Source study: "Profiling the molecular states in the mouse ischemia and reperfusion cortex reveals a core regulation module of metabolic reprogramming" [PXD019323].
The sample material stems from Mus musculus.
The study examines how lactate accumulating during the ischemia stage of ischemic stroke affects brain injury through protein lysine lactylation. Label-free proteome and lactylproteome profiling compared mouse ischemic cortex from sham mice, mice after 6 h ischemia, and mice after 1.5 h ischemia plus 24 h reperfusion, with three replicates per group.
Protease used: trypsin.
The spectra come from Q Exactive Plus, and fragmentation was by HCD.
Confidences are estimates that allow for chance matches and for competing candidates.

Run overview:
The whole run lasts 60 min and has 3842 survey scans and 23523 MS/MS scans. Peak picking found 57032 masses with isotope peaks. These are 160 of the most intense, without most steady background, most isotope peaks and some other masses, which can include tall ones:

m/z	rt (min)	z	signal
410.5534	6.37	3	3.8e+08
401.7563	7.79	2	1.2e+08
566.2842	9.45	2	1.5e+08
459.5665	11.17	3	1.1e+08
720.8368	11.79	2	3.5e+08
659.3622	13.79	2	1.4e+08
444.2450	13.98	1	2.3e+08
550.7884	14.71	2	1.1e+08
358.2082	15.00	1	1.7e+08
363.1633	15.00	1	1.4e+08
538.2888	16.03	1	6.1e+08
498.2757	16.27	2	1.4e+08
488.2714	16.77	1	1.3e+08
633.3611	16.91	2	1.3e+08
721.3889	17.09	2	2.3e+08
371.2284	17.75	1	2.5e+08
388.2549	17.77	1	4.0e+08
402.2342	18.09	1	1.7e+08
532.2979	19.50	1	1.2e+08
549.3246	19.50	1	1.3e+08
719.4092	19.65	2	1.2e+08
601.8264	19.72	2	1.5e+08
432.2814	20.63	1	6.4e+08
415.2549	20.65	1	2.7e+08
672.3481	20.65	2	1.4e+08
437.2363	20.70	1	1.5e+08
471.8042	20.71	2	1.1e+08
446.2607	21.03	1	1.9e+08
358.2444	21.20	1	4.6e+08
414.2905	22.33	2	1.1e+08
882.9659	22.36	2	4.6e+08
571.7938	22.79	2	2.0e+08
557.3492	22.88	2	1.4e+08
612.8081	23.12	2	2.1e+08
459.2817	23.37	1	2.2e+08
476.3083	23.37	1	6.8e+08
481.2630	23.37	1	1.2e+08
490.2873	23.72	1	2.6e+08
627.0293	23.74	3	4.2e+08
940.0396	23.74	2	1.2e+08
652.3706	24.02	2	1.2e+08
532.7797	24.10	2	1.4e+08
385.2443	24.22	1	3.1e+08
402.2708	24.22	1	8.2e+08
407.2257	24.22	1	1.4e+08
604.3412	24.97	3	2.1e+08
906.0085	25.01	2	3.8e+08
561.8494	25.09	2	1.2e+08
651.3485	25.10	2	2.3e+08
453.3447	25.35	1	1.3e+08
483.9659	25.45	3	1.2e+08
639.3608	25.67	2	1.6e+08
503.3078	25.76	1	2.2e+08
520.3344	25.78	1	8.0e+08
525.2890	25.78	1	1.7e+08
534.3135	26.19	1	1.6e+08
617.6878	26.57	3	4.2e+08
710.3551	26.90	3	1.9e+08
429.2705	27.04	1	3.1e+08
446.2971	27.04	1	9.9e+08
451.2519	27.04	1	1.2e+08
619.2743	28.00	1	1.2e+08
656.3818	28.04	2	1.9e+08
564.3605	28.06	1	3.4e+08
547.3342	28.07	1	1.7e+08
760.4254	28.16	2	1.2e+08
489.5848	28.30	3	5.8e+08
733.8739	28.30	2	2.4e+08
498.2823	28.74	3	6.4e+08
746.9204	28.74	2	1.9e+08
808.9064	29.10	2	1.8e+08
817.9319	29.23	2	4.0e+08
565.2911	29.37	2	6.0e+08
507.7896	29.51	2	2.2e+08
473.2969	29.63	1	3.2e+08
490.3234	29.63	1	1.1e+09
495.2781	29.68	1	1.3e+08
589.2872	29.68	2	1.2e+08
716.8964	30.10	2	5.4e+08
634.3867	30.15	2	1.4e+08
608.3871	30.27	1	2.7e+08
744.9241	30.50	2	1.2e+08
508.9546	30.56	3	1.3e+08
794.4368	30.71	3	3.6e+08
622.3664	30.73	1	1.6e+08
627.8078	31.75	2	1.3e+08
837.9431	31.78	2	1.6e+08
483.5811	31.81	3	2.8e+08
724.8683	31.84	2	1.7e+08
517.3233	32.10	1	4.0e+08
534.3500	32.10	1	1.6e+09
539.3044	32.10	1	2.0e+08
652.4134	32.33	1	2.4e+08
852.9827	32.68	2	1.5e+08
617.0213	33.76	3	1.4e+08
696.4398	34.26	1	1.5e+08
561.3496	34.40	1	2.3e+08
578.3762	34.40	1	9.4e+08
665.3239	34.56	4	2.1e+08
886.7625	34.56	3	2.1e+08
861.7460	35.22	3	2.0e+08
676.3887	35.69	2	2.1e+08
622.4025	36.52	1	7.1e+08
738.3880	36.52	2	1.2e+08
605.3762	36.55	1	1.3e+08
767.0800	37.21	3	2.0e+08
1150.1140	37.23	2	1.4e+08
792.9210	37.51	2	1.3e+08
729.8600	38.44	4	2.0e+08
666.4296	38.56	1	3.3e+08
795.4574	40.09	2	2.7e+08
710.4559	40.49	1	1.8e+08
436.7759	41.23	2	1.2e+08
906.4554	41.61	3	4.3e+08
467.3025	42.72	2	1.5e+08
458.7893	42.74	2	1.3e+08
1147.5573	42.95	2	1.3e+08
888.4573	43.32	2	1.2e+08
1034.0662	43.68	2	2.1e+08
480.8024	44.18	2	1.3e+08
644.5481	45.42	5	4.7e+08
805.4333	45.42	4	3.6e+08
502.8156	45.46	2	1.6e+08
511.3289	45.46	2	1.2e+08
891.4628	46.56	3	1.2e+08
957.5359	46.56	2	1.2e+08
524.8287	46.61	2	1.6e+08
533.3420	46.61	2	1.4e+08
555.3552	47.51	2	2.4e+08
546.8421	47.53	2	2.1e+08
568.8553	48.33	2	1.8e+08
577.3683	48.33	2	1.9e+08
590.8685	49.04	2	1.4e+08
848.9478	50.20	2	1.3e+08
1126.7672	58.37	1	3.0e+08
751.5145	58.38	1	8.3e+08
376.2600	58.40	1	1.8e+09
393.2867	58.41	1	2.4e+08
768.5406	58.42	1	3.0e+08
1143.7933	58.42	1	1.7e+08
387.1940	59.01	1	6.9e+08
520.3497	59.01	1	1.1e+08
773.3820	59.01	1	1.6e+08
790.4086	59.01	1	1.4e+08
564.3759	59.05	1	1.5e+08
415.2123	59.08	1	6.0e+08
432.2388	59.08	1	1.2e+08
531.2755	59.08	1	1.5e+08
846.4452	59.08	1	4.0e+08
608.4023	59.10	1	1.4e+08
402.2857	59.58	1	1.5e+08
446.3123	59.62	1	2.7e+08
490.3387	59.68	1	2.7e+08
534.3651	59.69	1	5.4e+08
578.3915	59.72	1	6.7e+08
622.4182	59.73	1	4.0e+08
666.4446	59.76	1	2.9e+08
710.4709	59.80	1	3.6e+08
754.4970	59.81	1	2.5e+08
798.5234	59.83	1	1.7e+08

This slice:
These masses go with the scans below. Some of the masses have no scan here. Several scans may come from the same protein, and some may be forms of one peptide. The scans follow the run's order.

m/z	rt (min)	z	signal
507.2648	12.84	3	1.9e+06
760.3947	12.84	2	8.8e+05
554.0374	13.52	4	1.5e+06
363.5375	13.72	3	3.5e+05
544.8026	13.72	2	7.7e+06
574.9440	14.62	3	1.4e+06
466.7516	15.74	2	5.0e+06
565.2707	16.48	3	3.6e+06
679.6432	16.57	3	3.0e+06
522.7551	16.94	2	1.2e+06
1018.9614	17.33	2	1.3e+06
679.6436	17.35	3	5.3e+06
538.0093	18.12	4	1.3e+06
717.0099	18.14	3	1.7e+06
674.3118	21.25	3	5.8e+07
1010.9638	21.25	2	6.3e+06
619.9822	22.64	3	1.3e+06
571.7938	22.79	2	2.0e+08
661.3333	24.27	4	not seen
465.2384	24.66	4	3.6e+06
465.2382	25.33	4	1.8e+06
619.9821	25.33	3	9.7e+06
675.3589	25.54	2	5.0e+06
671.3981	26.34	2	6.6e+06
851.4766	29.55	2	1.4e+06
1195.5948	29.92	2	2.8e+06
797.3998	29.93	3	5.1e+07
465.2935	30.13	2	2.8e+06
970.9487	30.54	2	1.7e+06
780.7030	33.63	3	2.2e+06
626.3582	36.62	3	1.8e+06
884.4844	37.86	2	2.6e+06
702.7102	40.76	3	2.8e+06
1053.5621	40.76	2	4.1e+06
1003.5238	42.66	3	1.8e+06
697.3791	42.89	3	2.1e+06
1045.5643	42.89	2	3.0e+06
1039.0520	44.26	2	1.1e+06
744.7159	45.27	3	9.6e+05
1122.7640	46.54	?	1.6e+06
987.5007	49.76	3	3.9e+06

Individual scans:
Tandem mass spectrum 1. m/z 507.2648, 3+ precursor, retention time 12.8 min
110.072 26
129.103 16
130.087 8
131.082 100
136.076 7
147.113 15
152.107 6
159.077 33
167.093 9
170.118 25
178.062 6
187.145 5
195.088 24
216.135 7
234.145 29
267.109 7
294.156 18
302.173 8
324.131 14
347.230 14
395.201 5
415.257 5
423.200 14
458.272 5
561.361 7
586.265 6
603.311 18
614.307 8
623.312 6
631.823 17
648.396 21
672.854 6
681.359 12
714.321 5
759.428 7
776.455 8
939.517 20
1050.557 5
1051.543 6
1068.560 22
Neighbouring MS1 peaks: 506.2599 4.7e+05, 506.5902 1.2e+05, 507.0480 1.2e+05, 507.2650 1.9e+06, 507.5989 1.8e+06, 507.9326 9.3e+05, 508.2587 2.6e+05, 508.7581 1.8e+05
Ion assignments:
immonium H: 110.072
y1-H2O: 129.103
y1-NH3: 130.087
a2: 131.082
immonium Y: 136.076
y1: 147.113
b2: 159.077
int. GH-CO: 167.093
int. GH: 195.088
y2-H2O: 216.135
y2: 234.145
int. HE: 267.109
int. VGH: 294.156
int. SK(+86.04): 302.173
int. GHE: 324.131
y3: 347.230
int. SK(+86.04)L: 415.257
int. VGHE: 423.200
y4: 561.361
y9 2+: 603.311
y10-NH3 2+: 623.312
y10 2+: 631.823
y5: 648.396
y11 2+: 681.359
y6-NH3: 759.428
y6: 776.455
y7: 939.517
y8-H2O: 1050.557
y8-NH3: 1051.543
y8: 1068.560
Candidate: SAVGHEYQSK(+86.04)LSK (high)

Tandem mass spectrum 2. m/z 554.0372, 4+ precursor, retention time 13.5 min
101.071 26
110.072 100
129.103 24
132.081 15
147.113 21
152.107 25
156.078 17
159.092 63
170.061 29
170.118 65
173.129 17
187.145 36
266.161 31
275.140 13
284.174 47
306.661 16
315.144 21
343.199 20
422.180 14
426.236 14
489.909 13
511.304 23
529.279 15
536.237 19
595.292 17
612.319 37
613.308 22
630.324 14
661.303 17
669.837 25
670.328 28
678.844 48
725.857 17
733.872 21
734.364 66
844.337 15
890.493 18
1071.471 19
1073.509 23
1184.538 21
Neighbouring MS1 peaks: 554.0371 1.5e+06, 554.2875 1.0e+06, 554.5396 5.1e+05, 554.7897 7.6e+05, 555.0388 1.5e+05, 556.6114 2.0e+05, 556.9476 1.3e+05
Ion assignments:
immonium Q: 101.071
immonium H: 110.072
y1-H2O: 129.103
y1: 147.113
immonium W: 159.092
y2-H2O: 266.161
y2: 284.174
b5-H2O 2+: 306.661
b3: 315.144
int. GAK(+86.04): 343.199
y4: 511.304
b4: 529.279
b5-H2O: 612.319
b5-NH3: 613.308
b5: 630.324
y12-H2O 2+: 669.837
y12-NH3 2+: 670.328
y12 2+: 678.844
y13-H2O 2+: 733.872
y13-NH3 2+: 734.364
y7: 890.493
Candidate: WGAK(+86.04)TVQGSGHQEHINIHK (low)

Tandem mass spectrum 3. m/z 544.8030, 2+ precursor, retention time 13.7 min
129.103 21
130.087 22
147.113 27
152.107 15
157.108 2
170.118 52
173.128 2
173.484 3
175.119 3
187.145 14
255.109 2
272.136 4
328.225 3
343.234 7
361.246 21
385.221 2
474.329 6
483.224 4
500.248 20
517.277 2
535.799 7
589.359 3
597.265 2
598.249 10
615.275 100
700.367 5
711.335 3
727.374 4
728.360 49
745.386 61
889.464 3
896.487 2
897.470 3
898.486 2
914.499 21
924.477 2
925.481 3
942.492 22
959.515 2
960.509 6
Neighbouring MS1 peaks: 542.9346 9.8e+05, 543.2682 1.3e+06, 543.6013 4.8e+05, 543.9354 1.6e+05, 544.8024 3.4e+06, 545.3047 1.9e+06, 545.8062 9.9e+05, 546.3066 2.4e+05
Ion assignments:
y1-H2O: 129.103
y1-NH3: 130.087
y1: 147.113
b2-NH3: 255.109
b2: 272.136
int. LK(+86.04): 328.225
y2-H2O: 343.234
y2: 361.246
b3: 385.221
y3: 474.329
b4-NH3: 483.224
b4: 500.248
p-H2O 2+: 535.799
y4: 589.359
b5-H2O: 597.265
b5-NH3: 598.249
b5: 615.275
a6: 700.367
b6-NH3: 711.335
b6: 728.360
a7: 914.499
b7-H2O: 924.477
b7: 942.492
Candidate: RDLDDLK(+86.04)K (high)

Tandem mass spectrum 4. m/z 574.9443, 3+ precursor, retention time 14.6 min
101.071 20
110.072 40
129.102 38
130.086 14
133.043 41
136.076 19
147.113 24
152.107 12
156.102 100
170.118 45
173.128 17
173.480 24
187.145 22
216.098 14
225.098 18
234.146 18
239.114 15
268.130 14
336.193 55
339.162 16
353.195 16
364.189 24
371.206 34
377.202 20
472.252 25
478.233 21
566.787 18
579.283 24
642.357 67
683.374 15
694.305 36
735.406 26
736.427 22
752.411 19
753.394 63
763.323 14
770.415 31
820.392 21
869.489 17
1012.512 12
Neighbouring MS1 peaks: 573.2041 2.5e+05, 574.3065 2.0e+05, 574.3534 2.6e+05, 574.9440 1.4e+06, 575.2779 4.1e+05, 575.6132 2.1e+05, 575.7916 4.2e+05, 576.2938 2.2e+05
Ion assignments:
immonium Q: 101.071
immonium H: 110.072
y1-H2O: 129.102
y1-NH3: 130.086
immonium C(cam): 133.043
immonium Y: 136.076
y1: 147.113
a1: 173.128
int. NT: 216.098
int. HS: 225.098
y2: 234.146
int. TH: 239.114
a2: 336.193
y3-H2O: 353.195
b2: 364.189
y3: 371.206
y7-NH3 2+: 377.202
y4: 472.252
b3: 478.233
b4: 579.283
y6: 642.357
b5: 694.305
y7-H2O: 752.411
y7-NH3: 753.394
y7: 770.415
y8: 869.489
Candidate: K(+72.02)YNTDC(+57.02)VQGLTHSK (high)

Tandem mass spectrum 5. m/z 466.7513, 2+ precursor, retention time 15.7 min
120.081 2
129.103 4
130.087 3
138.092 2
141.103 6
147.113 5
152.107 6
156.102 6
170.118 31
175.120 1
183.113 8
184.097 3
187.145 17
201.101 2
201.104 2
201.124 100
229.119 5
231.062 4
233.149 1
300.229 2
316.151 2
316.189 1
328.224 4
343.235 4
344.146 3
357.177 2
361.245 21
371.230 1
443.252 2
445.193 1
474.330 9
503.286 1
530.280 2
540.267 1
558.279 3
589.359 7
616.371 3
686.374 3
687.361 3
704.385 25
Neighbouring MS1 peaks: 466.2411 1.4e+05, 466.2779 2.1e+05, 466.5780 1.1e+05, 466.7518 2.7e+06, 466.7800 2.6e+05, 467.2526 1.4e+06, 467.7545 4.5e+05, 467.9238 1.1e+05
Against scan 3, the neutral mass is about 156.10 Da lighter. Shared peaks include scan 3's y1, y2, y3 and y4. Shifted by that mass: scan 3's b3 to 229.119 (b2 here), b4 to 344.146 (b3 here).
Ion assignments:
y1-H2O: 129.103
y1-NH3: 130.087
y1: 147.113
a2: 201.124
b2: 229.119
int. DD: 231.062
int. LK(+86.04)-CO: 300.229
a3: 316.151
int. LK(+86.04): 328.224
y2-H2O: 343.235
b3: 344.146
y2: 361.245
int. DLK(+86.04): 443.252
y3: 474.330
int. DDLK(+86.04): 558.279
y4: 589.359
y5-H2O: 686.374
y5-NH3: 687.361
y5: 704.385
Candidate: DLDDLK(+86.04)K (high)

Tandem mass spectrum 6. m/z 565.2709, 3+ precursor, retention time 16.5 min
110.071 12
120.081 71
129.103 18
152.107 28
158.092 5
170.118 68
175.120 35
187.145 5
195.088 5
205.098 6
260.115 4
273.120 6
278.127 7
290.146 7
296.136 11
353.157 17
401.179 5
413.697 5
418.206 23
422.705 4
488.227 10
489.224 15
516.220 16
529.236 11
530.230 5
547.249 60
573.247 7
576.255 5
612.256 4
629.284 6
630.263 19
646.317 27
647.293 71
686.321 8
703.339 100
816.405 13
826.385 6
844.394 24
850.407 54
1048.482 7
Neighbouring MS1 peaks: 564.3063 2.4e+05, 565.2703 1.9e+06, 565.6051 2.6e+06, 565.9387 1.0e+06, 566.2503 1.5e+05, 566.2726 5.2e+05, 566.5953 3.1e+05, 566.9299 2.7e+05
Ion assignments:
immonium H: 110.071
immonium F: 120.081
y1-NH3: 158.092
y1: 175.120
int. HG: 195.088
int. FG: 205.098
y2-NH3: 273.120
b3-H2O: 278.127
y2: 290.146
b3: 296.136
b4: 353.157
y3-NH3: 401.179
b8-H2O 2+: 413.697
y3: 418.206
b8 2+: 422.705
a5: 488.227
b5: 516.220
y4-H2O: 529.236
y4: 547.249
b6: 573.247
b7-H2O: 612.256
y5-NH3: 629.284
b7: 630.263
y5: 646.317
y6: 703.339
a8: 816.405
b8-H2O: 826.385
b8: 844.394
y7: 850.407
b10: 1048.482
Candidate: ASHGYGGK(+86.04)FGVEQDR (high)

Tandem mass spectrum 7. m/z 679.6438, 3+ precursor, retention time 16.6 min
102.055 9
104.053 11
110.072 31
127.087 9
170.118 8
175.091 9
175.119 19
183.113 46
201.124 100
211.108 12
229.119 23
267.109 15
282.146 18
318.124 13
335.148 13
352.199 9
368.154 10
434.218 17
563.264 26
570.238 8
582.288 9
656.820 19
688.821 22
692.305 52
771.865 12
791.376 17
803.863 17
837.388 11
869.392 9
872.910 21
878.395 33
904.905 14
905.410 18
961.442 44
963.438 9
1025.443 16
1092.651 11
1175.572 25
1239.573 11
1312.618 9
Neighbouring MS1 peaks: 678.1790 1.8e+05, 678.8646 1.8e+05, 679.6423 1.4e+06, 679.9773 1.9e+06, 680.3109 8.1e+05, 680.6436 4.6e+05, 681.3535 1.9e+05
Ion assignments:
a1: 102.055
immonium M: 104.053
immonium H: 110.072
y1: 175.119
a2: 201.124
b2-H2O: 211.108
b2: 229.119
int. EH: 267.109
b3-H2O: 282.146
y2-NH3: 318.124
y2: 335.148
int. HK(+86.04): 352.199
int. TEH: 368.154
y3: 434.218
y4: 563.264
int. TEHK(+86.04): 582.288
y10-CH4SO 2+: 656.820
y10 2+: 688.821
y5: 692.305
y12-CH4SO 2+: 771.865
y6: 791.376
y12 2+: 803.863
y13-CH4SO 2+: 837.388
y13 2+: 869.392
y14-CH4SO 2+: 872.910
y7: 878.395
y14 2+: 904.905
y14 2+ isotope: 905.410
y8-CH4SO: 961.442
y8: 1025.443
y9-CH4SO: 1175.572
y9: 1239.573
Candidate: EVAMTEHK(+86.04)M(+15.99)SVEEVC(+57.02)R (high)

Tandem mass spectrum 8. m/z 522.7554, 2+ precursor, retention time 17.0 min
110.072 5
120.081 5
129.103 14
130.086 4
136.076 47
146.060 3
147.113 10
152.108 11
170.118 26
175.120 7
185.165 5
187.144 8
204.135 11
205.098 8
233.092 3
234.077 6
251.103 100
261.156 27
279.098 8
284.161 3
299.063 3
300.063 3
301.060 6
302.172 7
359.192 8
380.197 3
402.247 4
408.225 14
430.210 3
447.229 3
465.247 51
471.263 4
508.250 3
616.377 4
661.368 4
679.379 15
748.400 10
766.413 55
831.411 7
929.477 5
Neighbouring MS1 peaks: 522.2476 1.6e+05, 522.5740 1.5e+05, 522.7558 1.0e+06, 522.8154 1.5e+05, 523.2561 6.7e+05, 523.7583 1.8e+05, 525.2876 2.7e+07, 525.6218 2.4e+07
Ion assignments:
immonium F: 120.081
y1-H2O: 129.103
y1-NH3: 130.086
immonium Y: 136.076
y1: 147.113
y2: 204.135
int. GF: 205.098
a2: 251.103
y3: 261.156
b2: 279.098
int. SK(+86.04)-H2O: 284.161
int. SK(+86.04): 302.172
int. SK(+86.04)G: 359.192
y4: 408.225
y5: 465.247
y6: 679.379
y7-H2O: 748.400
y7: 766.413
y8: 929.477
Candidate: DYSK(+86.04)GFGGK (high)

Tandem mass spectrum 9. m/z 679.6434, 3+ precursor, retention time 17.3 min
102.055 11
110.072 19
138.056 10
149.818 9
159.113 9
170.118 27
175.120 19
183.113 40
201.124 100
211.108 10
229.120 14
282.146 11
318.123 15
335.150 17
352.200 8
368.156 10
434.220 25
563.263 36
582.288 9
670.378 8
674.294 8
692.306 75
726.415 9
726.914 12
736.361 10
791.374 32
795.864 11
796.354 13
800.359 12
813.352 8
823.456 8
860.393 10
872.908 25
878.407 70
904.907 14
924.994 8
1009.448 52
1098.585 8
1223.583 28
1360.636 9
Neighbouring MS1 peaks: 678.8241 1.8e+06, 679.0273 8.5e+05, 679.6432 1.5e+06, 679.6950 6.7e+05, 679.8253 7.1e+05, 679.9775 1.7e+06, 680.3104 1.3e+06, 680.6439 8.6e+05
The same precursor as scan 7. A modification may sit on another residue here, which would move the fragments between the two sites. Shared peaks include scan 7's y1, y2, y3, y4, y5, y6, y7 and y14 2+.
Ion assignments:
a1: 102.055
immonium H: 110.072
y1: 175.120
a2: 201.124
b2-H2O: 211.108
b2: 229.120
b3-H2O: 282.146
y2-NH3: 318.123
y2: 335.150
int. HK(+86.04): 352.200
int. TEH: 368.156
y3: 434.220
y4: 563.263
int. TEHK(+86.04): 582.288
y5-H2O: 674.294
y5: 692.306
y6: 791.374
y12 2+: 795.864
y7-H2O: 860.393
y14-CH4SO 2+: 872.908
y7: 878.407
y14 2+: 904.907
y8: 1009.448
y9: 1223.583
y10: 1360.636
Candidate: EVAM(+15.99)TEHK(+86.04)MSVEEVC(+57.02)R (high)

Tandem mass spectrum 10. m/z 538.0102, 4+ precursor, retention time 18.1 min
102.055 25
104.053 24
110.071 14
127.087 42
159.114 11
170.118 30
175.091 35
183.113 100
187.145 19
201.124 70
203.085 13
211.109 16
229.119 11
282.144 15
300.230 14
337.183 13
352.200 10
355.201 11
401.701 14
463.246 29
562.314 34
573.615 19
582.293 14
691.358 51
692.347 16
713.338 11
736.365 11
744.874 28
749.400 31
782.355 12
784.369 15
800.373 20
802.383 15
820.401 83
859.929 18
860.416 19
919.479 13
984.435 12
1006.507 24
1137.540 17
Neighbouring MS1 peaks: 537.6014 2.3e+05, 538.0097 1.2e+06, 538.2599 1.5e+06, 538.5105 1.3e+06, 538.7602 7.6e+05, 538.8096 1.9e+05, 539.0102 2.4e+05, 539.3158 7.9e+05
Against scan 7, this peptide measures about 112.10 Da heavier. The peaks in common include that scan's b2. Moved by the same mass, divided by the ion's charge: that scan's y8 to 1137.540 (y9 here), y10 2+ to 744.874 (y11 2+ here), y12 2+ to 859.929 (y13 2+ here).
Ion assignments:
a1: 102.055
immonium M: 104.053
immonium H: 110.071
int. AM-CO: 175.091
a2: 201.124
int. AM: 203.085
b2-H2O: 211.109
b2: 229.119
b3-H2O: 282.144
y5-H2O 2+: 337.183
int. HK(+86.04): 352.200
y6-H2O 2+: 401.701
y3: 463.246
y4: 562.314
y13 3+: 573.615
int. TEHK(+86.04): 582.293
y5: 691.358
y11-NH3 2+: 736.365
y11 2+: 744.874
y6-H2O: 802.383
y6: 820.401
y13 2+: 859.929
y7: 919.479
y8: 1006.507
y9: 1137.540
Candidate: EVAMTEHK(+86.04)MSVEEVC(+57.02)RK (high)

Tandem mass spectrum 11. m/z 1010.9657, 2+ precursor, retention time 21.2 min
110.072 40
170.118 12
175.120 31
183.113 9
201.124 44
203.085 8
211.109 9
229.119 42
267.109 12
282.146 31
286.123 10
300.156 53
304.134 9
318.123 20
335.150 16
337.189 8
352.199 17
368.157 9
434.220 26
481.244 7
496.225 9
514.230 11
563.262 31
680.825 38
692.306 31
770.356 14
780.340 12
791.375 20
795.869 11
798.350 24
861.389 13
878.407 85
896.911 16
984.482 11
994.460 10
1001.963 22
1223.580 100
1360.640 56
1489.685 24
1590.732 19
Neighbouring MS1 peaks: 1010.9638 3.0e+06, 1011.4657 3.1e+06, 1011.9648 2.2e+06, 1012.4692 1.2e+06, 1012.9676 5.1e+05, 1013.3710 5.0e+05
Relative to scan 9, this peptide measures about 15.99 Da lighter. The peaks in common include scan 9's y3, y4, y5, y6, y7, y9, y10 and y12 2+. Moved by the same mass, divided by the ion's charge: that scan's y14 2+ to 896.911.
Ion assignments:
immonium H: 110.072
y1: 175.120
a2: 201.124
int. AM: 203.085
b2-H2O: 211.109
b2: 229.119
int. EH: 267.109
b3-H2O: 282.146
int. AMT-H2O: 286.123
b3: 300.156
int. AMT: 304.134
y2-NH3: 318.123
y2: 335.150
int. HK(+86.04): 352.199
int. TEH: 368.157
y3: 434.220
int. EHK(+86.04): 481.244
y8-H2O 2+: 496.225
b5-H2O: 514.230
y4: 563.262
y10 2+: 680.825
y5: 692.306
a7: 770.356
b7-H2O: 780.340
y6: 791.375
y12 2+: 795.869
b7: 798.350
y13 2+: 861.389
y7: 878.407
y14 2+: 896.911
p-H2O 2+: 1001.963
y9: 1223.580
y10: 1360.640
y11: 1489.685
y12: 1590.732
Candidate: EVAMTEHK(+86.04)MSVEEVC(+57.02)R (high)

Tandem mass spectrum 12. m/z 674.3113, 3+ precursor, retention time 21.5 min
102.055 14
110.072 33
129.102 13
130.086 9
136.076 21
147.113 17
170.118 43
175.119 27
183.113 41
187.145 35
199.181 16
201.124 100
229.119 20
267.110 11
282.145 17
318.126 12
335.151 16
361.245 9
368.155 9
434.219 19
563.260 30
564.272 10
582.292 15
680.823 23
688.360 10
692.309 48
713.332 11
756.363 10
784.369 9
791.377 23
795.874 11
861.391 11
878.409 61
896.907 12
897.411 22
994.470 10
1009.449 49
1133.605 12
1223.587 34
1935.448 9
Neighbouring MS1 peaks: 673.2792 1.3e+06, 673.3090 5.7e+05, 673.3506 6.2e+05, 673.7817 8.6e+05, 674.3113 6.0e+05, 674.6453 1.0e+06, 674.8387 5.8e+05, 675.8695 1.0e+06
The same neutral mass as scan 11, at another charge and at about the same time. Recurring here: that scan's y5, y6, y7, y9, y10 2+, y12 2+, y13 2+ and y14 2+.
Ion assignments:
a1: 102.055
immonium H: 110.072
y1: 175.119
a2: 201.124
b2: 229.119
int. EH: 267.110
b3-H2O: 282.145
y2-NH3: 318.126
y2: 335.151
int. TEH: 368.155
y3: 434.219
y4: 563.260
int. TEHK(+86.04): 582.292
y10 2+: 680.823
y5: 692.309
y6: 791.377
y12 2+: 795.874
y13 2+: 861.391
y7: 878.409
y14 2+: 896.907
y14 2+ isotope: 897.411
b8-H2O: 994.470
y8: 1009.449
y9: 1223.587
Candidate: EVAMTEHK(+86.04)MSVEEVC(+57.02)R (high)

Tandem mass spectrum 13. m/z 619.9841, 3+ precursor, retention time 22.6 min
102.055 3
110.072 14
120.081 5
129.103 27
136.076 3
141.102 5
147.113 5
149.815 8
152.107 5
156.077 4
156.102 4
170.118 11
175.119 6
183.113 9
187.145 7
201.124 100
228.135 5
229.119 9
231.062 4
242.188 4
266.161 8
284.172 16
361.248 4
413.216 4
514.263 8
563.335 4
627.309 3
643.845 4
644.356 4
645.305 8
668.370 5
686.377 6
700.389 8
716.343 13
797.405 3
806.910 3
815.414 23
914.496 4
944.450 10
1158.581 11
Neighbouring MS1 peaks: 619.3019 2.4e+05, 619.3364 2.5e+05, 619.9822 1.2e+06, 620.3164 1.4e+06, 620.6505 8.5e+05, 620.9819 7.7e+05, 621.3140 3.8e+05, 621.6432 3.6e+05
Ion assignments:
immonium E: 102.055
immonium H: 110.072
y1-H2O: 129.103
y1: 147.113
a2: 201.124
b2: 229.119
int. DD: 231.062
int. LK: 242.188
y2-H2O: 266.161
y2: 284.172
y3: 413.216
y4: 514.263
y10 2+: 643.845
y5: 645.305
y11 2+: 700.389
y6: 716.343
y7-H2O: 797.405
y13-NH3 2+: 806.910
y7: 815.414
b7: 914.496
y8: 944.450
y9: 1158.581
Candidate: DLDDLKK(+86.04)EVAMTEHK (high); or DLDDLK(+86.04)KEVAMTEHK (very low)
Positional isomers that this scan does not fully resolve.

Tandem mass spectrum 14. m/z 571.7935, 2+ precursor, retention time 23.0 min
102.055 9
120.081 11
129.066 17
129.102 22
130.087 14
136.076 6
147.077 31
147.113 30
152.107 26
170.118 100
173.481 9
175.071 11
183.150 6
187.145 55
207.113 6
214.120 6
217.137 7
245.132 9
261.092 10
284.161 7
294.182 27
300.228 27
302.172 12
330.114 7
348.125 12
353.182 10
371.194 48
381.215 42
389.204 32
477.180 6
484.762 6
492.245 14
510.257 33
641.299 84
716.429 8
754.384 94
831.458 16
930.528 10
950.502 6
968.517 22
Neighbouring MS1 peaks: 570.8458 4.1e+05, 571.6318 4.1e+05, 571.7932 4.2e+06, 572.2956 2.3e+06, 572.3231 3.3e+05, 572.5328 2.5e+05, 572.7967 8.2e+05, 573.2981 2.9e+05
Ion assignments:
immonium E: 102.055
immonium F: 120.081
y1-H2O: 129.102
y1-NH3: 130.087
a2: 147.077
y1: 147.113
b2: 175.071
int. IM-CO: 217.137
int. IM: 245.132
int. ME: 261.092
int. SK(+86.04)-H2O: 284.161
y2: 294.182
int. SK(+86.04): 302.172
int. MES-H2O: 330.114
int. MES: 348.125
b3-H2O: 371.194
y3: 381.215
b3: 389.204
y7 2+: 484.762
y4-H2O: 492.245
y4: 510.257
y5: 641.299
y6: 754.384
y7-H2O: 950.502
y7: 968.517
Candidate: SSK(+86.04)IMESFK (high)

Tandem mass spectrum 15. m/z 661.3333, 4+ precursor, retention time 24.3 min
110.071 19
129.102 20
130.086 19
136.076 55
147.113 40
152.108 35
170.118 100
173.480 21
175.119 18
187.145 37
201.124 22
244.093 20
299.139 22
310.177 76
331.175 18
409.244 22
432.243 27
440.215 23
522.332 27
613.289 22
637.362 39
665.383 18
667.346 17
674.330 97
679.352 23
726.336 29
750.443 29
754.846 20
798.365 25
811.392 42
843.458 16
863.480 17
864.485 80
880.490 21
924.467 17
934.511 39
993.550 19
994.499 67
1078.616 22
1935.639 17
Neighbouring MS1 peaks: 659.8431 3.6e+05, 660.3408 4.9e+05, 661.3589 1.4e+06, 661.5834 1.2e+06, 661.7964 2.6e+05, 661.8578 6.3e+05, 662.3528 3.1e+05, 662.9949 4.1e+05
Ion assignments:
immonium H: 110.071
y1: 175.119
b5-H2O 2+: 331.175
b7 2+: 432.243
y10 2+: 613.289
y5: 674.330
b5: 679.352
y12 2+: 726.336
y13 2+: 754.846
y14 2+: 798.365
y6: 811.392
b7: 863.480
y7: 924.467
b8: 934.511
Candidate: QAHQK(+86.04)LAAISGPEDGEIHPEIC(+57.02)R (high)

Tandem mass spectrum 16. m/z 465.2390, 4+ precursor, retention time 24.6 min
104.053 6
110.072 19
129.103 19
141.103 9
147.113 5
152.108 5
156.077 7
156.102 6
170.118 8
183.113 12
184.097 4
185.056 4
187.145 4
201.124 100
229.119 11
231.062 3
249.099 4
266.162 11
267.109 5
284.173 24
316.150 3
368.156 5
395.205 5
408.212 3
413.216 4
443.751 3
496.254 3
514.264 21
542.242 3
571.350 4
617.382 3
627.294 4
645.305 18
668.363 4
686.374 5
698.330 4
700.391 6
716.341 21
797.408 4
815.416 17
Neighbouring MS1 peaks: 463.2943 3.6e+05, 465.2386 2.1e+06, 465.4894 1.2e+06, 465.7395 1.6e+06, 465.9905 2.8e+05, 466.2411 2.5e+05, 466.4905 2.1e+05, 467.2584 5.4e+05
Ion assignments:
immonium M: 104.053
immonium H: 110.072
y1-H2O: 129.103
y1: 147.113
a2: 201.124
b2: 229.119
int. DD: 231.062
int. EH-H2O: 249.099
y2-H2O: 266.162
int. EH: 267.109
y2: 284.173
a3: 316.150
int. TEH: 368.156
y3-H2O: 395.205
y7 2+: 408.212
y3: 413.216
y4-H2O: 496.254
y4: 514.264
int. DLKK(+86.04): 571.350
y5-H2O: 627.294
y5: 645.305
y6-H2O: 698.330
y11 2+: 700.391
y6: 716.341
y7: 815.416
Candidate: DLDDLKK(+86.04)EVAMTEHK (low); or DLDDLK(+86.04)KEVAMTEHK (low)
Positional isomers that this scan does not fully resolve.

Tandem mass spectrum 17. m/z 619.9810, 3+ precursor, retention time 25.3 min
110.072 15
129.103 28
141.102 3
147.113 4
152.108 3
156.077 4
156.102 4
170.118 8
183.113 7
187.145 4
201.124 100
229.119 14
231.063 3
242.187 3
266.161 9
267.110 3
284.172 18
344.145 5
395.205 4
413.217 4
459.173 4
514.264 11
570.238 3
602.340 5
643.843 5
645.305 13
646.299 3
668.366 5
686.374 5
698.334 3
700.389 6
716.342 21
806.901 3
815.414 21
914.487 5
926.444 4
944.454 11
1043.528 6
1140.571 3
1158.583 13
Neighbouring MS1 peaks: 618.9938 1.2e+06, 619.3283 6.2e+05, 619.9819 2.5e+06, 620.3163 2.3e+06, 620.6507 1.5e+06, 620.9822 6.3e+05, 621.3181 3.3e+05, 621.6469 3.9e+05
Same precursor as scan 13, but 3 min later. Shared peaks include that scan's y4, y5, y6, y7, y8, y9, y10 2+ and y11 2+.
Ion assignments:
immonium H: 110.072
y1-H2O: 129.103
y1: 147.113
a2: 201.124
b2: 229.119
int. DD: 231.063
int. LK: 242.187
y2-H2O: 266.161
int. EH: 267.110
y2: 284.172
b3: 344.145
y3-H2O: 395.205
y3: 413.217
b4: 459.173
y4: 514.264
y10 2+: 643.843
y5: 645.305
y6-H2O: 698.334
y11 2+: 700.389
y6: 716.342
y13-NH3 2+: 806.901
y7: 815.414
b7: 914.487
y8-H2O: 926.444
y8: 944.454
b8: 1043.528
y9-H2O: 1140.571
y9: 1158.583
Candidate: DLDDLKK(+86.04)EVAMTEHK (high)

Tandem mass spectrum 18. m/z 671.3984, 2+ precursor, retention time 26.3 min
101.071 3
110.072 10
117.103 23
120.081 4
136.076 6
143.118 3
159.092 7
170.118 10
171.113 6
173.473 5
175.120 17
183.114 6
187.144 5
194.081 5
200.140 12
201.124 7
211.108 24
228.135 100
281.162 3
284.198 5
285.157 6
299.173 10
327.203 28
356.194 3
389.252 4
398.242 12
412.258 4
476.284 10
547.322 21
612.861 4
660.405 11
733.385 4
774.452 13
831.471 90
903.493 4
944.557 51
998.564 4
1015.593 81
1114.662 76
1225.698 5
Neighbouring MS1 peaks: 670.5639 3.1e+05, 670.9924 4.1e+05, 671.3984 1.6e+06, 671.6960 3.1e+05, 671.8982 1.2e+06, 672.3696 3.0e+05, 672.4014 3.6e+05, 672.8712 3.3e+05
Ion assignments:
immonium Q: 101.071
int. VA-CO: 143.118
int. VA: 171.113
y1: 175.120
a2: 200.140
b2-NH3: 211.108
b2: 228.135
int. VAL: 284.198
int. LGN: 285.157
int. QVA: 299.173
b3: 327.203
int. ALGN: 356.194
y2: 389.252
b4: 398.242
int. QVAL: 412.258
y3: 476.284
y4: 547.322
y11-H2O 2+: 612.861
y5: 660.405
y6: 774.452
y7: 831.471
y8: 944.557
y9-NH3: 998.564
y9: 1015.593
y10: 1114.662
y11-NH3: 1225.698
Candidate: VQVALGNIASK(+86.04)R (high)

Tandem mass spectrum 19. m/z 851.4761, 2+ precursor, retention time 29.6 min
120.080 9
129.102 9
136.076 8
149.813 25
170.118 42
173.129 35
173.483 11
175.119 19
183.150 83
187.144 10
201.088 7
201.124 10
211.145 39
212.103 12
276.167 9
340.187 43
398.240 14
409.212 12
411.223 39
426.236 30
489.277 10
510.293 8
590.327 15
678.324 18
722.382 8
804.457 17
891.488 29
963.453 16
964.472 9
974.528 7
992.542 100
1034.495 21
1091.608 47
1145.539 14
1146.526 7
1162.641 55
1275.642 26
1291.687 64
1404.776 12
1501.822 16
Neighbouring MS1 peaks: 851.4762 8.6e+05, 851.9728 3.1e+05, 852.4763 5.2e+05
Ion assignments:
a2: 173.129
y1: 175.119
int. PI-CO: 183.150
int. EA: 201.088
b2: 201.124
int. PI: 211.145
int. PIE: 340.187
int. PIEA: 411.223
y4: 489.277
int. PIEAV: 510.293
y5: 590.327
y6: 804.457
y7: 891.488
y8-H2O: 974.528
y8: 992.542
y9: 1091.608
y10: 1162.641
y11: 1291.687
y12: 1404.776
y13: 1501.822
Candidate: TVPIEAVTSK(+86.04)TSNIR (high)

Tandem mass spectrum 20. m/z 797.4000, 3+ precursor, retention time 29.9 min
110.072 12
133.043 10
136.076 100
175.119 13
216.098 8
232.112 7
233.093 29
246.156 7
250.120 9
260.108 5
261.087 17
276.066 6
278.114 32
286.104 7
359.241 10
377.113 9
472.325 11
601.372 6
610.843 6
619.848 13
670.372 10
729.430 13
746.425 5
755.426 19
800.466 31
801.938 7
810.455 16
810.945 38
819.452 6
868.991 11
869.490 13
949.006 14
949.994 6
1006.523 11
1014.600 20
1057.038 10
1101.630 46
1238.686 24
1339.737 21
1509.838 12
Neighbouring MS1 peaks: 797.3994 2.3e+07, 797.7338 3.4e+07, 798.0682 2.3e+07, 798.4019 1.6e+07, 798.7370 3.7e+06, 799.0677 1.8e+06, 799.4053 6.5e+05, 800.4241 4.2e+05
Ion assignments:
immonium H: 110.072
immonium C(cam): 133.043
immonium Y: 136.076
y1: 175.119
int. NT: 216.098
y2: 246.156
a2: 250.120
b2-H2O: 260.108
b2-NH3: 261.087
int. DC(+57.02): 276.066
b2: 278.114
y3: 359.241
int. TDC(+57.02): 377.113
y4: 472.325
y5: 601.372
y10-H2O 2+: 610.843
y10 2+: 619.848
y11 2+: 670.372
y6: 729.430
y13-H2O 2+: 746.425
y13 2+: 755.426
y7: 800.466
y14-H2O 2+: 810.455
y14-NH3 2+: 810.945
y14 2+: 819.452
y15 2+: 868.991
y15 2+ isotope: 869.490
y16 2+: 949.006
y17 2+: 1006.523
y8: 1014.600
y18 2+: 1057.038
y9: 1101.630
y10: 1238.686
y11: 1339.737
y13: 1509.838
Candidate: YNTDC(+57.02)VQGLTHSK(+86.04)AQEILAR (high)

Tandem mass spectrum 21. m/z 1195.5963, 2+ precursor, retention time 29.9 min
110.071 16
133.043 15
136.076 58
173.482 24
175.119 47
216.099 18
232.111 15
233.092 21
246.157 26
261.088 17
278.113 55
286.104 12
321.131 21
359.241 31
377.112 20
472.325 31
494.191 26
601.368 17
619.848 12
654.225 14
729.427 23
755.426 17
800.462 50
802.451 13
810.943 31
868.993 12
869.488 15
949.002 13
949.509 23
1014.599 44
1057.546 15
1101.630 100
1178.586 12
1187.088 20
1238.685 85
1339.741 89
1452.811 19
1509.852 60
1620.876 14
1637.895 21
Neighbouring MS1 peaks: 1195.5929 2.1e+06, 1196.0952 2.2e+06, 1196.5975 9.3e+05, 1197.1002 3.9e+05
Same neutral mass as scan 20, in a different charge state and at about the same time. Recurring here: scan 20's y9, y10, y10 2+, y11, y13, y13 2+, y15 2+ and y16 2+.
Ion assignments:
immonium H: 110.071
immonium C(cam): 133.043
immonium Y: 136.076
y1: 175.119
int. NT: 216.099
y2: 246.157
b2-NH3: 261.088
b2: 278.113
y3: 359.241
int. TDC(+57.02): 377.112
y4: 472.325
b4: 494.191
y5: 601.368
y10 2+: 619.848
b5: 654.225
y6: 729.427
y13 2+: 755.426
y7: 800.462
y14-NH3 2+: 810.943
y15 2+: 868.993
y15 2+ isotope: 869.488
y16 2+: 949.002
y16 2+ isotope: 949.509
y8: 1014.599
y9: 1101.630
p-NH3 2+: 1187.088
y10: 1238.685
y11: 1339.741
y12: 1452.811
y13: 1509.852
y14-NH3: 1620.876
y14: 1637.895
Candidate: YNTDC(+57.02)VQGLTHSK(+86.04)AQEILAR (high)

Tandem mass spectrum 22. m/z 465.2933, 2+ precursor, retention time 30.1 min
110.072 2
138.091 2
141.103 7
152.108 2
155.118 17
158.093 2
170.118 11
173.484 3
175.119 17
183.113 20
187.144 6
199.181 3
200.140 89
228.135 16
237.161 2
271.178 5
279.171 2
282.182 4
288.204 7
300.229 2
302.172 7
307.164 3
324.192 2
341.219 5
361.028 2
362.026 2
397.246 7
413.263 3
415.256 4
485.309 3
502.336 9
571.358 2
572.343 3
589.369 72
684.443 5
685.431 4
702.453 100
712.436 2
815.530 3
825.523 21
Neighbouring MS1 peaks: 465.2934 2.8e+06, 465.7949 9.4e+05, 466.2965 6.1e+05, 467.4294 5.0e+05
Ion assignments:
y1-NH3: 158.093
y1: 175.119
a2: 200.140
b2: 228.135
y2-NH3: 271.178
y2: 288.204
int. SK(+86.04): 302.172
b3-NH3: 324.192
b3: 341.219
int. LSK(+86.04)-H2O: 397.246
int. LSK(+86.04): 415.256
y3-NH3: 485.309
y3: 502.336
y4-H2O: 571.358
y4-NH3: 572.343
y4: 589.369
y5-H2O: 684.443
y5-NH3: 685.431
y5: 702.453
y6: 815.530
Candidate: NLLSK(+86.04)LR (high)

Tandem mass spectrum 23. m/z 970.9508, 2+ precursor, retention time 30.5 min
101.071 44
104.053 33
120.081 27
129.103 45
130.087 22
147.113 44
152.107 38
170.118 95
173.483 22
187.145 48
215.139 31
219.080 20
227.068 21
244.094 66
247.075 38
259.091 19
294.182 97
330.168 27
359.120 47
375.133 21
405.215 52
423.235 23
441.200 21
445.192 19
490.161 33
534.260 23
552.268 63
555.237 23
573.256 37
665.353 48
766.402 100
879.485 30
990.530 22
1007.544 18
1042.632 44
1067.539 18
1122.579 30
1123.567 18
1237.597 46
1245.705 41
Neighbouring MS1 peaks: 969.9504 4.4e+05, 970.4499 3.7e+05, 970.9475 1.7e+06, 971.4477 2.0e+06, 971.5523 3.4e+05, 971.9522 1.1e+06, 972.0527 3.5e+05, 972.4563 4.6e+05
Ion assignments:
immonium Q: 101.071
immonium M: 104.053
immonium F: 120.081
y1-H2O: 129.103
y1-NH3: 130.087
y1: 147.113
int. IT-CO: 187.145
int. IT: 215.139
a2: 219.080
int. DQ: 244.094
b2: 247.075
int. EE: 259.091
y2: 294.182
int. DK(+86.04): 330.168
int. DQD: 359.120
b3: 375.133
y3-H2O: 405.215
int. DK(+86.04)D: 445.192
b4: 490.161
y4-H2O: 534.260
y4: 552.268
int. DQDK(+86.04): 573.256
y5: 665.353
y6: 766.402
y7: 879.485
y8: 1007.544
y9: 1122.579
y10: 1237.597
Candidate: MDQDK(+86.04)DDQITLEEFK (high)

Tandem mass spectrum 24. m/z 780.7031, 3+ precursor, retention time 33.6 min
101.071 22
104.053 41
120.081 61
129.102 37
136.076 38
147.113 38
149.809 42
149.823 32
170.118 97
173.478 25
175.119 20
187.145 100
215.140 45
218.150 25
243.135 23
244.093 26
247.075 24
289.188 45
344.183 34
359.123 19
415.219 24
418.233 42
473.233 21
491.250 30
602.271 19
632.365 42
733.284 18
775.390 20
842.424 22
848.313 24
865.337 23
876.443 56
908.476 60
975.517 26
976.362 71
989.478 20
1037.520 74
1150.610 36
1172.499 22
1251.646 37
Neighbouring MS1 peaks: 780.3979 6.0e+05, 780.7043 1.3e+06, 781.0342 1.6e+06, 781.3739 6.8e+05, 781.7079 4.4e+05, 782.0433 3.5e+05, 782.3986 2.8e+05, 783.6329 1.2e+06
Ion assignments:
immonium Q: 101.071
immonium M: 104.053
immonium F: 120.081
y1-H2O: 129.102
y1: 147.113
int. IT-CO: 187.145
int. IT: 215.140
y2: 218.150
int. LE: 243.135
int. DQ: 244.093
b2: 247.075
y3: 289.188
int. K(+86.04)E: 344.183
int. DQD: 359.123
int. K(+86.04)EA: 415.219
y4: 418.233
int. EFK(+86.04): 491.250
y5: 632.365
b6: 733.284
b7: 848.313
y7: 908.476
b8: 976.362
y8: 1037.520
y9: 1150.610
b10-H2O: 1172.499
y10: 1251.646
Candidate: MDQDKDDQITLEEFK(+86.04)EAAK (high)

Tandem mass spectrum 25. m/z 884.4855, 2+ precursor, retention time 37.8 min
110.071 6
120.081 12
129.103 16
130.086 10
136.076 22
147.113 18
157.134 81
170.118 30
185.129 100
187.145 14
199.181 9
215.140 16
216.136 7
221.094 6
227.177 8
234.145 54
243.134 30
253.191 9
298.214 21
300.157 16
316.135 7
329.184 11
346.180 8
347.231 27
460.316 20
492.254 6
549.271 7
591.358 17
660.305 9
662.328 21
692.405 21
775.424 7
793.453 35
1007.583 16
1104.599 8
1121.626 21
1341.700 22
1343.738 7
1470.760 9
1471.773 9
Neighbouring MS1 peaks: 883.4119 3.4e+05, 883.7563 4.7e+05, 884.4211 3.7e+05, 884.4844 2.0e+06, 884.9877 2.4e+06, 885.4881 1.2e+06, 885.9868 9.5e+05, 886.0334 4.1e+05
Ion assignments:
y1-H2O: 129.103
y1-NH3: 130.086
immonium Y: 136.076
y1: 147.113
a2: 157.134
b2: 185.129
int. LL-CO: 199.181
int. LE-CO: 215.140
y2-H2O: 216.136
int. GY: 221.094
int. LL: 227.177
y2: 234.145
int. LE: 243.134
b3: 298.214
int. LEG: 300.157
int. NK(+86.04): 329.184
int. TML: 346.180
y3: 347.231
y4: 460.316
int. GYNK(+86.04): 549.271
y5: 591.358
y6: 692.405
y7: 793.453
y8: 1007.583
y9-NH3: 1104.599
y9: 1121.626
y11: 1341.700
y12: 1470.760
y12 isotope: 1471.773
Candidate: ALLEGYNK(+86.04)TTMLLSK (high)

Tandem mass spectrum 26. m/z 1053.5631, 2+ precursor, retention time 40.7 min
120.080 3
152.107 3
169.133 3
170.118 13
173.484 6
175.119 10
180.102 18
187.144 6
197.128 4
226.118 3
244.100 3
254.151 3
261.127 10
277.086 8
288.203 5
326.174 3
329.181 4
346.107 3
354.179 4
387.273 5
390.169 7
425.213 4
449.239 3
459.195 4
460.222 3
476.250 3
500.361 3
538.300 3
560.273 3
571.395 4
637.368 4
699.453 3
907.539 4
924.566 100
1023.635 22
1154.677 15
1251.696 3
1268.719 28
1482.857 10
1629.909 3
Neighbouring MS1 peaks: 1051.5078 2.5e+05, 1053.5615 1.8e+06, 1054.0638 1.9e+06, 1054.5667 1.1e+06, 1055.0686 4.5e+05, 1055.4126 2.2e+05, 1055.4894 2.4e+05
Ion assignments:
immonium F: 120.080
y1: 175.119
b2-CH4SO: 197.128
int. PQ: 226.118
b2: 261.127
int. M(+15.99)E: 277.086
y2: 288.203
b3-CH4SO: 326.174
int. K(+86.04)N: 329.181
int. PQQ: 354.179
y3: 387.273
b3: 390.169
int. PQQA: 425.213
int. SFK(+86.04): 449.239
b4-H2O: 459.195
int. K(+86.04)NM: 460.222
int. FK(+86.04)N: 476.250
y4: 500.361
int. PQQAL: 538.300
b5-CH4SO: 560.273
y5: 571.395
int. PQQALV: 637.368
y6: 699.453
y8-NH3: 907.539
y8: 924.566
y9: 1023.635
y10: 1154.677
y11-NH3: 1251.696
y11: 1268.719
y12: 1482.857
y13: 1629.909
Candidate: IM(+15.99)ESFK(+86.04)NMVPQQALVIR (high)

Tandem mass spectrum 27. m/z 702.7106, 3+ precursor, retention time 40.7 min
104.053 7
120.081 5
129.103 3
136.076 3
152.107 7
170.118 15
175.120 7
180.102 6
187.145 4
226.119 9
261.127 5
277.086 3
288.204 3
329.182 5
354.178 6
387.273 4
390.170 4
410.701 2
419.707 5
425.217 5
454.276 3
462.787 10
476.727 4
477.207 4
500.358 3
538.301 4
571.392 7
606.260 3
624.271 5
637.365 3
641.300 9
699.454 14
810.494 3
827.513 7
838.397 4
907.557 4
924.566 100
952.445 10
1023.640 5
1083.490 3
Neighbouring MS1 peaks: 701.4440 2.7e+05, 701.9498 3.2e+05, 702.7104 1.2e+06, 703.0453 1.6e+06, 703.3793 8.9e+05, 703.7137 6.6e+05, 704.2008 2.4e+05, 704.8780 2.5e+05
The same neutral mass as scan 26, at another charge and at about the same time. The peaks in common include scan 26's y1, y2, y3, y4, y5, y6, y8 and y9.
Ion assignments:
immonium M: 104.053
immonium F: 120.081
y1: 175.120
int. PQ: 226.119
b2: 261.127
int. M(+15.99)E: 277.086
y2: 288.204
int. K(+86.04)N: 329.182
int. PQQ: 354.178
y3: 387.273
b3: 390.170
b6-H2O 2+: 410.701
b6 2+: 419.707
int. PQQA: 425.217
y8-NH3 2+: 454.276
y8 2+: 462.787
b7 2+: 476.727
b4: 477.207
y4: 500.358
int. PQQAL: 538.301
y5: 571.392
b5-H2O: 606.260
b5: 624.271
int. PQQALV: 637.365
y6: 699.454
y7-NH3: 810.494
y7: 827.513
b6: 838.397
y8: 924.566
b7: 952.445
y9: 1023.640
b8: 1083.490
Candidate: IM(+15.99)ESFK(+86.04)NMVPQQALVIR (high)

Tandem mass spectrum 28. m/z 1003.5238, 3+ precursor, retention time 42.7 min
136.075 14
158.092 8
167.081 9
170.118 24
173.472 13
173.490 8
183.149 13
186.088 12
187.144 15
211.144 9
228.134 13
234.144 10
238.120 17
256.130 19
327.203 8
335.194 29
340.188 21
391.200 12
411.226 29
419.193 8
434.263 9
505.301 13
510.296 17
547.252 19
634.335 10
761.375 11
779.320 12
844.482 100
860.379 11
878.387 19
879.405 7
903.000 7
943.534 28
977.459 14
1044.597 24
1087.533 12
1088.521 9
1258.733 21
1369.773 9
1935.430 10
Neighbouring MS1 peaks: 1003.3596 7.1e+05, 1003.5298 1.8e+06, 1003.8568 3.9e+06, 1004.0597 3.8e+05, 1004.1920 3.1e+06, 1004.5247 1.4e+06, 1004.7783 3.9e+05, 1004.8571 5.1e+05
Ion assignments:
immonium Y: 136.075
a2: 158.092
int. PI-CO: 183.149
b2: 186.088
int. PI: 211.144
int. VQ: 228.134
y2: 234.144
int. PSA-H2O: 238.120
int. PSA: 256.130
int. VVQ: 327.203
y3: 335.194
int. PIE: 340.188
int. PIEA: 411.226
int. PSAY: 419.193
y4: 434.263
y5: 505.301
int. PIEAV: 510.296
int. PSAYQ: 547.252
y6: 634.335
b7: 779.320
y8: 844.482
b8-H2O: 860.379
b8: 878.387
y16 2+: 903.000
y9: 943.534
b9: 977.459
y10: 1044.597
y11: 1258.733
y12-NH3: 1369.773
Candidate: NASTFEEVVQVPSAYQK(+86.04)TVPIEAVTSK (high)

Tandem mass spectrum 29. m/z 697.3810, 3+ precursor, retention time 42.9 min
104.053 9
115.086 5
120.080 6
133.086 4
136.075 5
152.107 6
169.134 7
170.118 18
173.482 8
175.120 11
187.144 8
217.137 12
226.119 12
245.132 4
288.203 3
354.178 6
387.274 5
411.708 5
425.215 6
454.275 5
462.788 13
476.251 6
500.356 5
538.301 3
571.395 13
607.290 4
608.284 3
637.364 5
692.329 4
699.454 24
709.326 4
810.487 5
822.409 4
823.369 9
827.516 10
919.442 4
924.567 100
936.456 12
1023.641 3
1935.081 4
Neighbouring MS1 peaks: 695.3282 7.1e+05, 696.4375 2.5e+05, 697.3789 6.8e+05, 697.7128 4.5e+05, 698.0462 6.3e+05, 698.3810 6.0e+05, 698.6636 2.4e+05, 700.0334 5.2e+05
Compared with scan 27, the neutral mass is about 15.99 Da lighter. Shared peaks include scan 27's y3, y4, y5, y6, y7, y8, y8 2+ and y9. Moved by the same mass, divided by the ion's charge: scan 27's b2 to 245.132, b5 to 608.284, b6 to 822.409, b6 2+ to 411.708, b7 to 936.456.
Ion assignments:
immonium M: 104.053
immonium F: 120.080
y1: 175.120
a2: 217.137
int. PQ: 226.119
b2: 245.132
y2: 288.203
int. PQQ: 354.178
y3: 387.274
b6 2+: 411.708
int. PQQA: 425.215
y8-NH3 2+: 454.275
y8 2+: 462.788
int. FK(+86.04)N: 476.251
y4: 500.356
int. PQQAL: 538.301
y5: 571.395
int. FK(+86.04)NM: 607.290
b5: 608.284
y6: 699.454
y7-NH3: 810.487
b6: 822.409
y7: 827.516
y8: 924.567
b7: 936.456
y9: 1023.641
Candidate: IMESFK(+86.04)NMVPQQALVIR (high)

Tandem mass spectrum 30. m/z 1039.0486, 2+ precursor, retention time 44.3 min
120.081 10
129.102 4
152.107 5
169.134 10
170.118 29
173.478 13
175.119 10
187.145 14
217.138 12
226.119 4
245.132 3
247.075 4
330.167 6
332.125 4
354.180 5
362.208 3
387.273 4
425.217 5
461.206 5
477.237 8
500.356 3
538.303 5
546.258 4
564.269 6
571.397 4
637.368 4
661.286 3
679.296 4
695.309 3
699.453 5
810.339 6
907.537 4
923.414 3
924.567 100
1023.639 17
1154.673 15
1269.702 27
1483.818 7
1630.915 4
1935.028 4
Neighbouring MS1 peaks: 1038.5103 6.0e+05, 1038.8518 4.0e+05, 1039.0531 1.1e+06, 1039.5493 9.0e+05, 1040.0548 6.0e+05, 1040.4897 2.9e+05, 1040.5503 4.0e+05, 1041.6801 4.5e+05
Relative to scan 29, the neutral mass is about 13.04 Da lighter. The peaks in common include scan 29's b2, y1, y3, y4, y5, y6, y8 and y9. Shifted by that mass: scan 29's b7 to 923.414.
Ion assignments:
immonium F: 120.081
y1: 175.119
a2: 217.138
int. PQ: 226.119
b2: 245.132
int. N(+0.98)M: 247.075
int. PQQ: 354.180
y3: 387.273
int. PQQA: 425.217
b4: 461.206
y4: 500.356
int. PQQAL: 538.303
int. K(+72.02)N(+0.98)MV: 546.258
int. ESFK(+72.02): 564.269
y5: 571.397
int. PQQALV: 637.368
y6: 699.453
y8-NH3: 907.537
b7: 923.414
y8: 924.567
y9: 1023.639
y10: 1154.673
y11: 1269.702
Candidate: IMESFK(+72.02)N(+0.98)MVPQQALVIR (high)

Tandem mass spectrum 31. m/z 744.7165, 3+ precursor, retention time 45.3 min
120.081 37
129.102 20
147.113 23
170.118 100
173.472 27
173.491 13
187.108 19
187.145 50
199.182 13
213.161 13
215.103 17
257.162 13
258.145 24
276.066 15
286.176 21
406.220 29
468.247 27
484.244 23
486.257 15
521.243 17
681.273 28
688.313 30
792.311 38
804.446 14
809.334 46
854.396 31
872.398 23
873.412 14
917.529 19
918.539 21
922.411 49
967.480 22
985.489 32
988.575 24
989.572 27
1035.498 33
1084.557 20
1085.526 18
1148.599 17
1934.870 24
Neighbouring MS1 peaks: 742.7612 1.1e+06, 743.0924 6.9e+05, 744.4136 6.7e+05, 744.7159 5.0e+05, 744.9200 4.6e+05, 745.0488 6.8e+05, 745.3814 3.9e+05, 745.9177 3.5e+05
Ion assignments:
y1-H2O: 129.102
y1: 147.113
int. IV: 213.161
y2-H2O: 257.162
y2-NH3: 258.145
int. C(+57.02)D: 276.066
int. AK(+86.04): 286.176
y3: 406.220
b4-H2O: 468.247
b9-H2O 2+: 484.244
b4: 486.257
y4: 521.243
y5: 681.273
b6: 688.313
y6-NH3: 792.311
y6: 809.334
b8-H2O: 854.396
b8: 872.398
y7: 922.411
b9-H2O: 967.480
b9: 985.489
y8: 1035.498
b10: 1084.557
y9: 1148.599
Candidate: EAAK(+86.04)SDPSIVLLLQC(+57.02)DMQK (moderate)

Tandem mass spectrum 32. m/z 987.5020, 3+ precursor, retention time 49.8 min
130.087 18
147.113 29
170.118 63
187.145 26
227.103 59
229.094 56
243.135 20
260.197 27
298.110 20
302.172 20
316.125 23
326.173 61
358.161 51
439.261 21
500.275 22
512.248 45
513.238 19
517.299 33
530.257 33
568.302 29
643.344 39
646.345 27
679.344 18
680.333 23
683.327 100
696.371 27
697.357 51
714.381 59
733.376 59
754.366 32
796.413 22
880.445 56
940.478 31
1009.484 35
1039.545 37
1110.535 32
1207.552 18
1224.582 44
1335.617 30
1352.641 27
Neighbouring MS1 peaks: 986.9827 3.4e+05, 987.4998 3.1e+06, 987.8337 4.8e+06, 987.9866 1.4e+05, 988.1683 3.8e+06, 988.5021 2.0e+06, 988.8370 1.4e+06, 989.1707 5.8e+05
Ion assignments:
y1-NH3: 130.087
y1: 147.113
int. PE: 227.103
b2: 229.094
int. LE: 243.135
y2: 260.197
int. SK(+86.04): 302.172
b3: 316.125
int. PEV: 326.173
int. LED: 358.161
int. PEVL: 439.261
y4-NH3: 500.275
b4-H2O: 512.248
b4-NH3: 513.238
y4: 517.299
b4: 530.257
b10-NH3 2+: 568.302
b5: 643.344
y5: 646.345
int. PEVLED: 683.327
b6-H2O: 696.371
b6-NH3: 697.357
b6: 714.381
y6: 733.376
b14-NH3 2+: 796.413
y7: 880.445
b8: 940.478
y8: 1009.484
b9: 1039.545
y9: 1110.535
y10-NH3: 1207.552
y10: 1224.582
y11-NH3: 1335.617
y11: 1352.641
Candidate: NNSK(+86.04)LAPEVLEDLVQNTEFSEQELK (high)

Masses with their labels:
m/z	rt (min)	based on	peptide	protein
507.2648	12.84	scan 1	SAVGHEYQSK(+86.04)LSK	Cttn
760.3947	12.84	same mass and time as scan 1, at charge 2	SAVGHEYQSK(+86.04)LSK	Cttn
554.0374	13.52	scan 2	WGAK(+86.04)TVQGSGHQEHINIHK (only a guess)	Cttn, if the peptide is right
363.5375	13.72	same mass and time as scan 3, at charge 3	RDLDDLK(+86.04)K	Atp1a3
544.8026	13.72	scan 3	RDLDDLK(+86.04)K	Atp1a3
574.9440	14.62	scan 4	K(+72.02)YNTDC(+57.02)VQGLTHSK	Atp1a3
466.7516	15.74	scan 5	DLDDLK(+86.04)K	Atp1a3 (or a close relative)
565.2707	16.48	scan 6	ASHGYGGK(+86.04)FGVEQDR	Cttn
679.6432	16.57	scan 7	EVAMTEHK(+86.04)M(+15.99)SVEEVC(+57.02)R	Atp1a3
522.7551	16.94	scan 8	DYSK(+86.04)GFGGK	Cttn
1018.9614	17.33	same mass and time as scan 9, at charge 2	EVAM(+15.99)TEHK(+86.04)MSVEEVC(+57.02)R	Atp1a3
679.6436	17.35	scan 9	EVAM(+15.99)TEHK(+86.04)MSVEEVC(+57.02)R	Atp1a3
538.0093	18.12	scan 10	EVAMTEHK(+86.04)MSVEEVC(+57.02)RK	Atp1a3
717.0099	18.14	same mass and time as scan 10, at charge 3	EVAMTEHK(+86.04)MSVEEVC(+57.02)RK	Atp1a3
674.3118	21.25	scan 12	EVAMTEHK(+86.04)MSVEEVC(+57.02)R	Atp1a3
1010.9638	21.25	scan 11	EVAMTEHK(+86.04)MSVEEVC(+57.02)R	Atp1a3
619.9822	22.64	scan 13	DLDDLKK(+86.04)EVAMTEHK (site uncertain)	Atp1a3
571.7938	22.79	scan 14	SSK(+86.04)IMESFK	Atp1a3 (or a close relative)
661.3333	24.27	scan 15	QAHQK(+86.04)LAAISGPEDGEIHPEIC(+57.02)R	Rgs7bp
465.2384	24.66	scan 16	DLDDLKK(+86.04)EVAMTEHK (site uncertain)	Atp1a3
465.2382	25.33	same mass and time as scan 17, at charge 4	DLDDLKK(+86.04)EVAMTEHK	Atp1a3
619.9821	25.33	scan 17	DLDDLKK(+86.04)EVAMTEHK	Atp1a3
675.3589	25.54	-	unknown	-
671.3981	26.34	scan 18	VQVALGNIASK(+86.04)R	Dctn3
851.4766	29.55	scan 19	TVPIEAVTSK(+86.04)TSNIR	Cttn
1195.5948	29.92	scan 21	YNTDC(+57.02)VQGLTHSK(+86.04)AQEILAR	Atp1a3
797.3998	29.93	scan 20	YNTDC(+57.02)VQGLTHSK(+86.04)AQEILAR	Atp1a3
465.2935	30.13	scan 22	NLLSK(+86.04)LR	Rgs7bp
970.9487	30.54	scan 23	MDQDK(+86.04)DDQITLEEFK	Hpcal4
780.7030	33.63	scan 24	MDQDKDDQITLEEFK(+86.04)EAAK	Hpcal4
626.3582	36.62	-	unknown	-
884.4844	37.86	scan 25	ALLEGYNK(+86.04)TTMLLSK	Dctn3
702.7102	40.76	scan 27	IM(+15.99)ESFK(+86.04)NMVPQQALVIR	Atp1a3 (or a close relative)
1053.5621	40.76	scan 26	IM(+15.99)ESFK(+86.04)NMVPQQALVIR	Atp1a3 (or a close relative)
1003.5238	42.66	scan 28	NASTFEEVVQVPSAYQK(+86.04)TVPIEAVTSK	Cttn
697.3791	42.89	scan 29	IMESFK(+86.04)NMVPQQALVIR	Atp1a3 (or a close relative)
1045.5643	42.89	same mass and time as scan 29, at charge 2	IMESFK(+86.04)NMVPQQALVIR	Atp1a3 (or a close relative)
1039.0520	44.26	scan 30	IMESFK(+72.02)N(+0.98)MVPQQALVIR	Atp1a3 (or a close relative)
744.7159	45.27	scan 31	EAAK(+86.04)SDPSIVLLLQC(+57.02)DMQK (uncertain)	Hpcal4, if the peptide is right
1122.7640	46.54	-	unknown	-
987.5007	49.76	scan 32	NNSK(+86.04)LAPEVLEDLVQNTEFSEQELK	Hpcal4

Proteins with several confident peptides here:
- Scans 1, 6, 8, 19 and 28: 5 peptides of Src substrate cortactin (Cttn, Q60598). These scans cover residues 80-94, 98-110, 190-198 and 320-351 of its 546 residues. Scan 2 may belong here too.
- Scans 3, 4, 5, 7, 9, 10, 11, 12, 13, 14, 16, 17, 20, 21, 26, 27, 29 and 30: 9 peptides of Sodium/potassium-transporting ATPase subunit alpha-3 (Atp1a3, Q6PIC6). These scans cover residues 20-64 and 144-163 of its 1013 residues. 3 of the peptides could also come from a close relative.
- Scans 15 and 22: 2 peptides of Regulator of G-protein signaling 7-binding protein (Rgs7bp, Q8BQP9). These scans cover residues 101-123 and 211-217 of its 257 residues.
- Scans 18 and 25: 2 peptides of Dynactin subunit 3 (Dctn3, Q9Z0Y1). These scans cover residues 40-51 and 149-163 of its 186 residues.
- Scans 23, 24 and 32: 3 peptides of Hippocalcin-like protein 4 (Hpcal4, Q8BGZ1). These scans cover residues 4-28 and 158-176 of its 191 residues. Scan 31 may belong here too.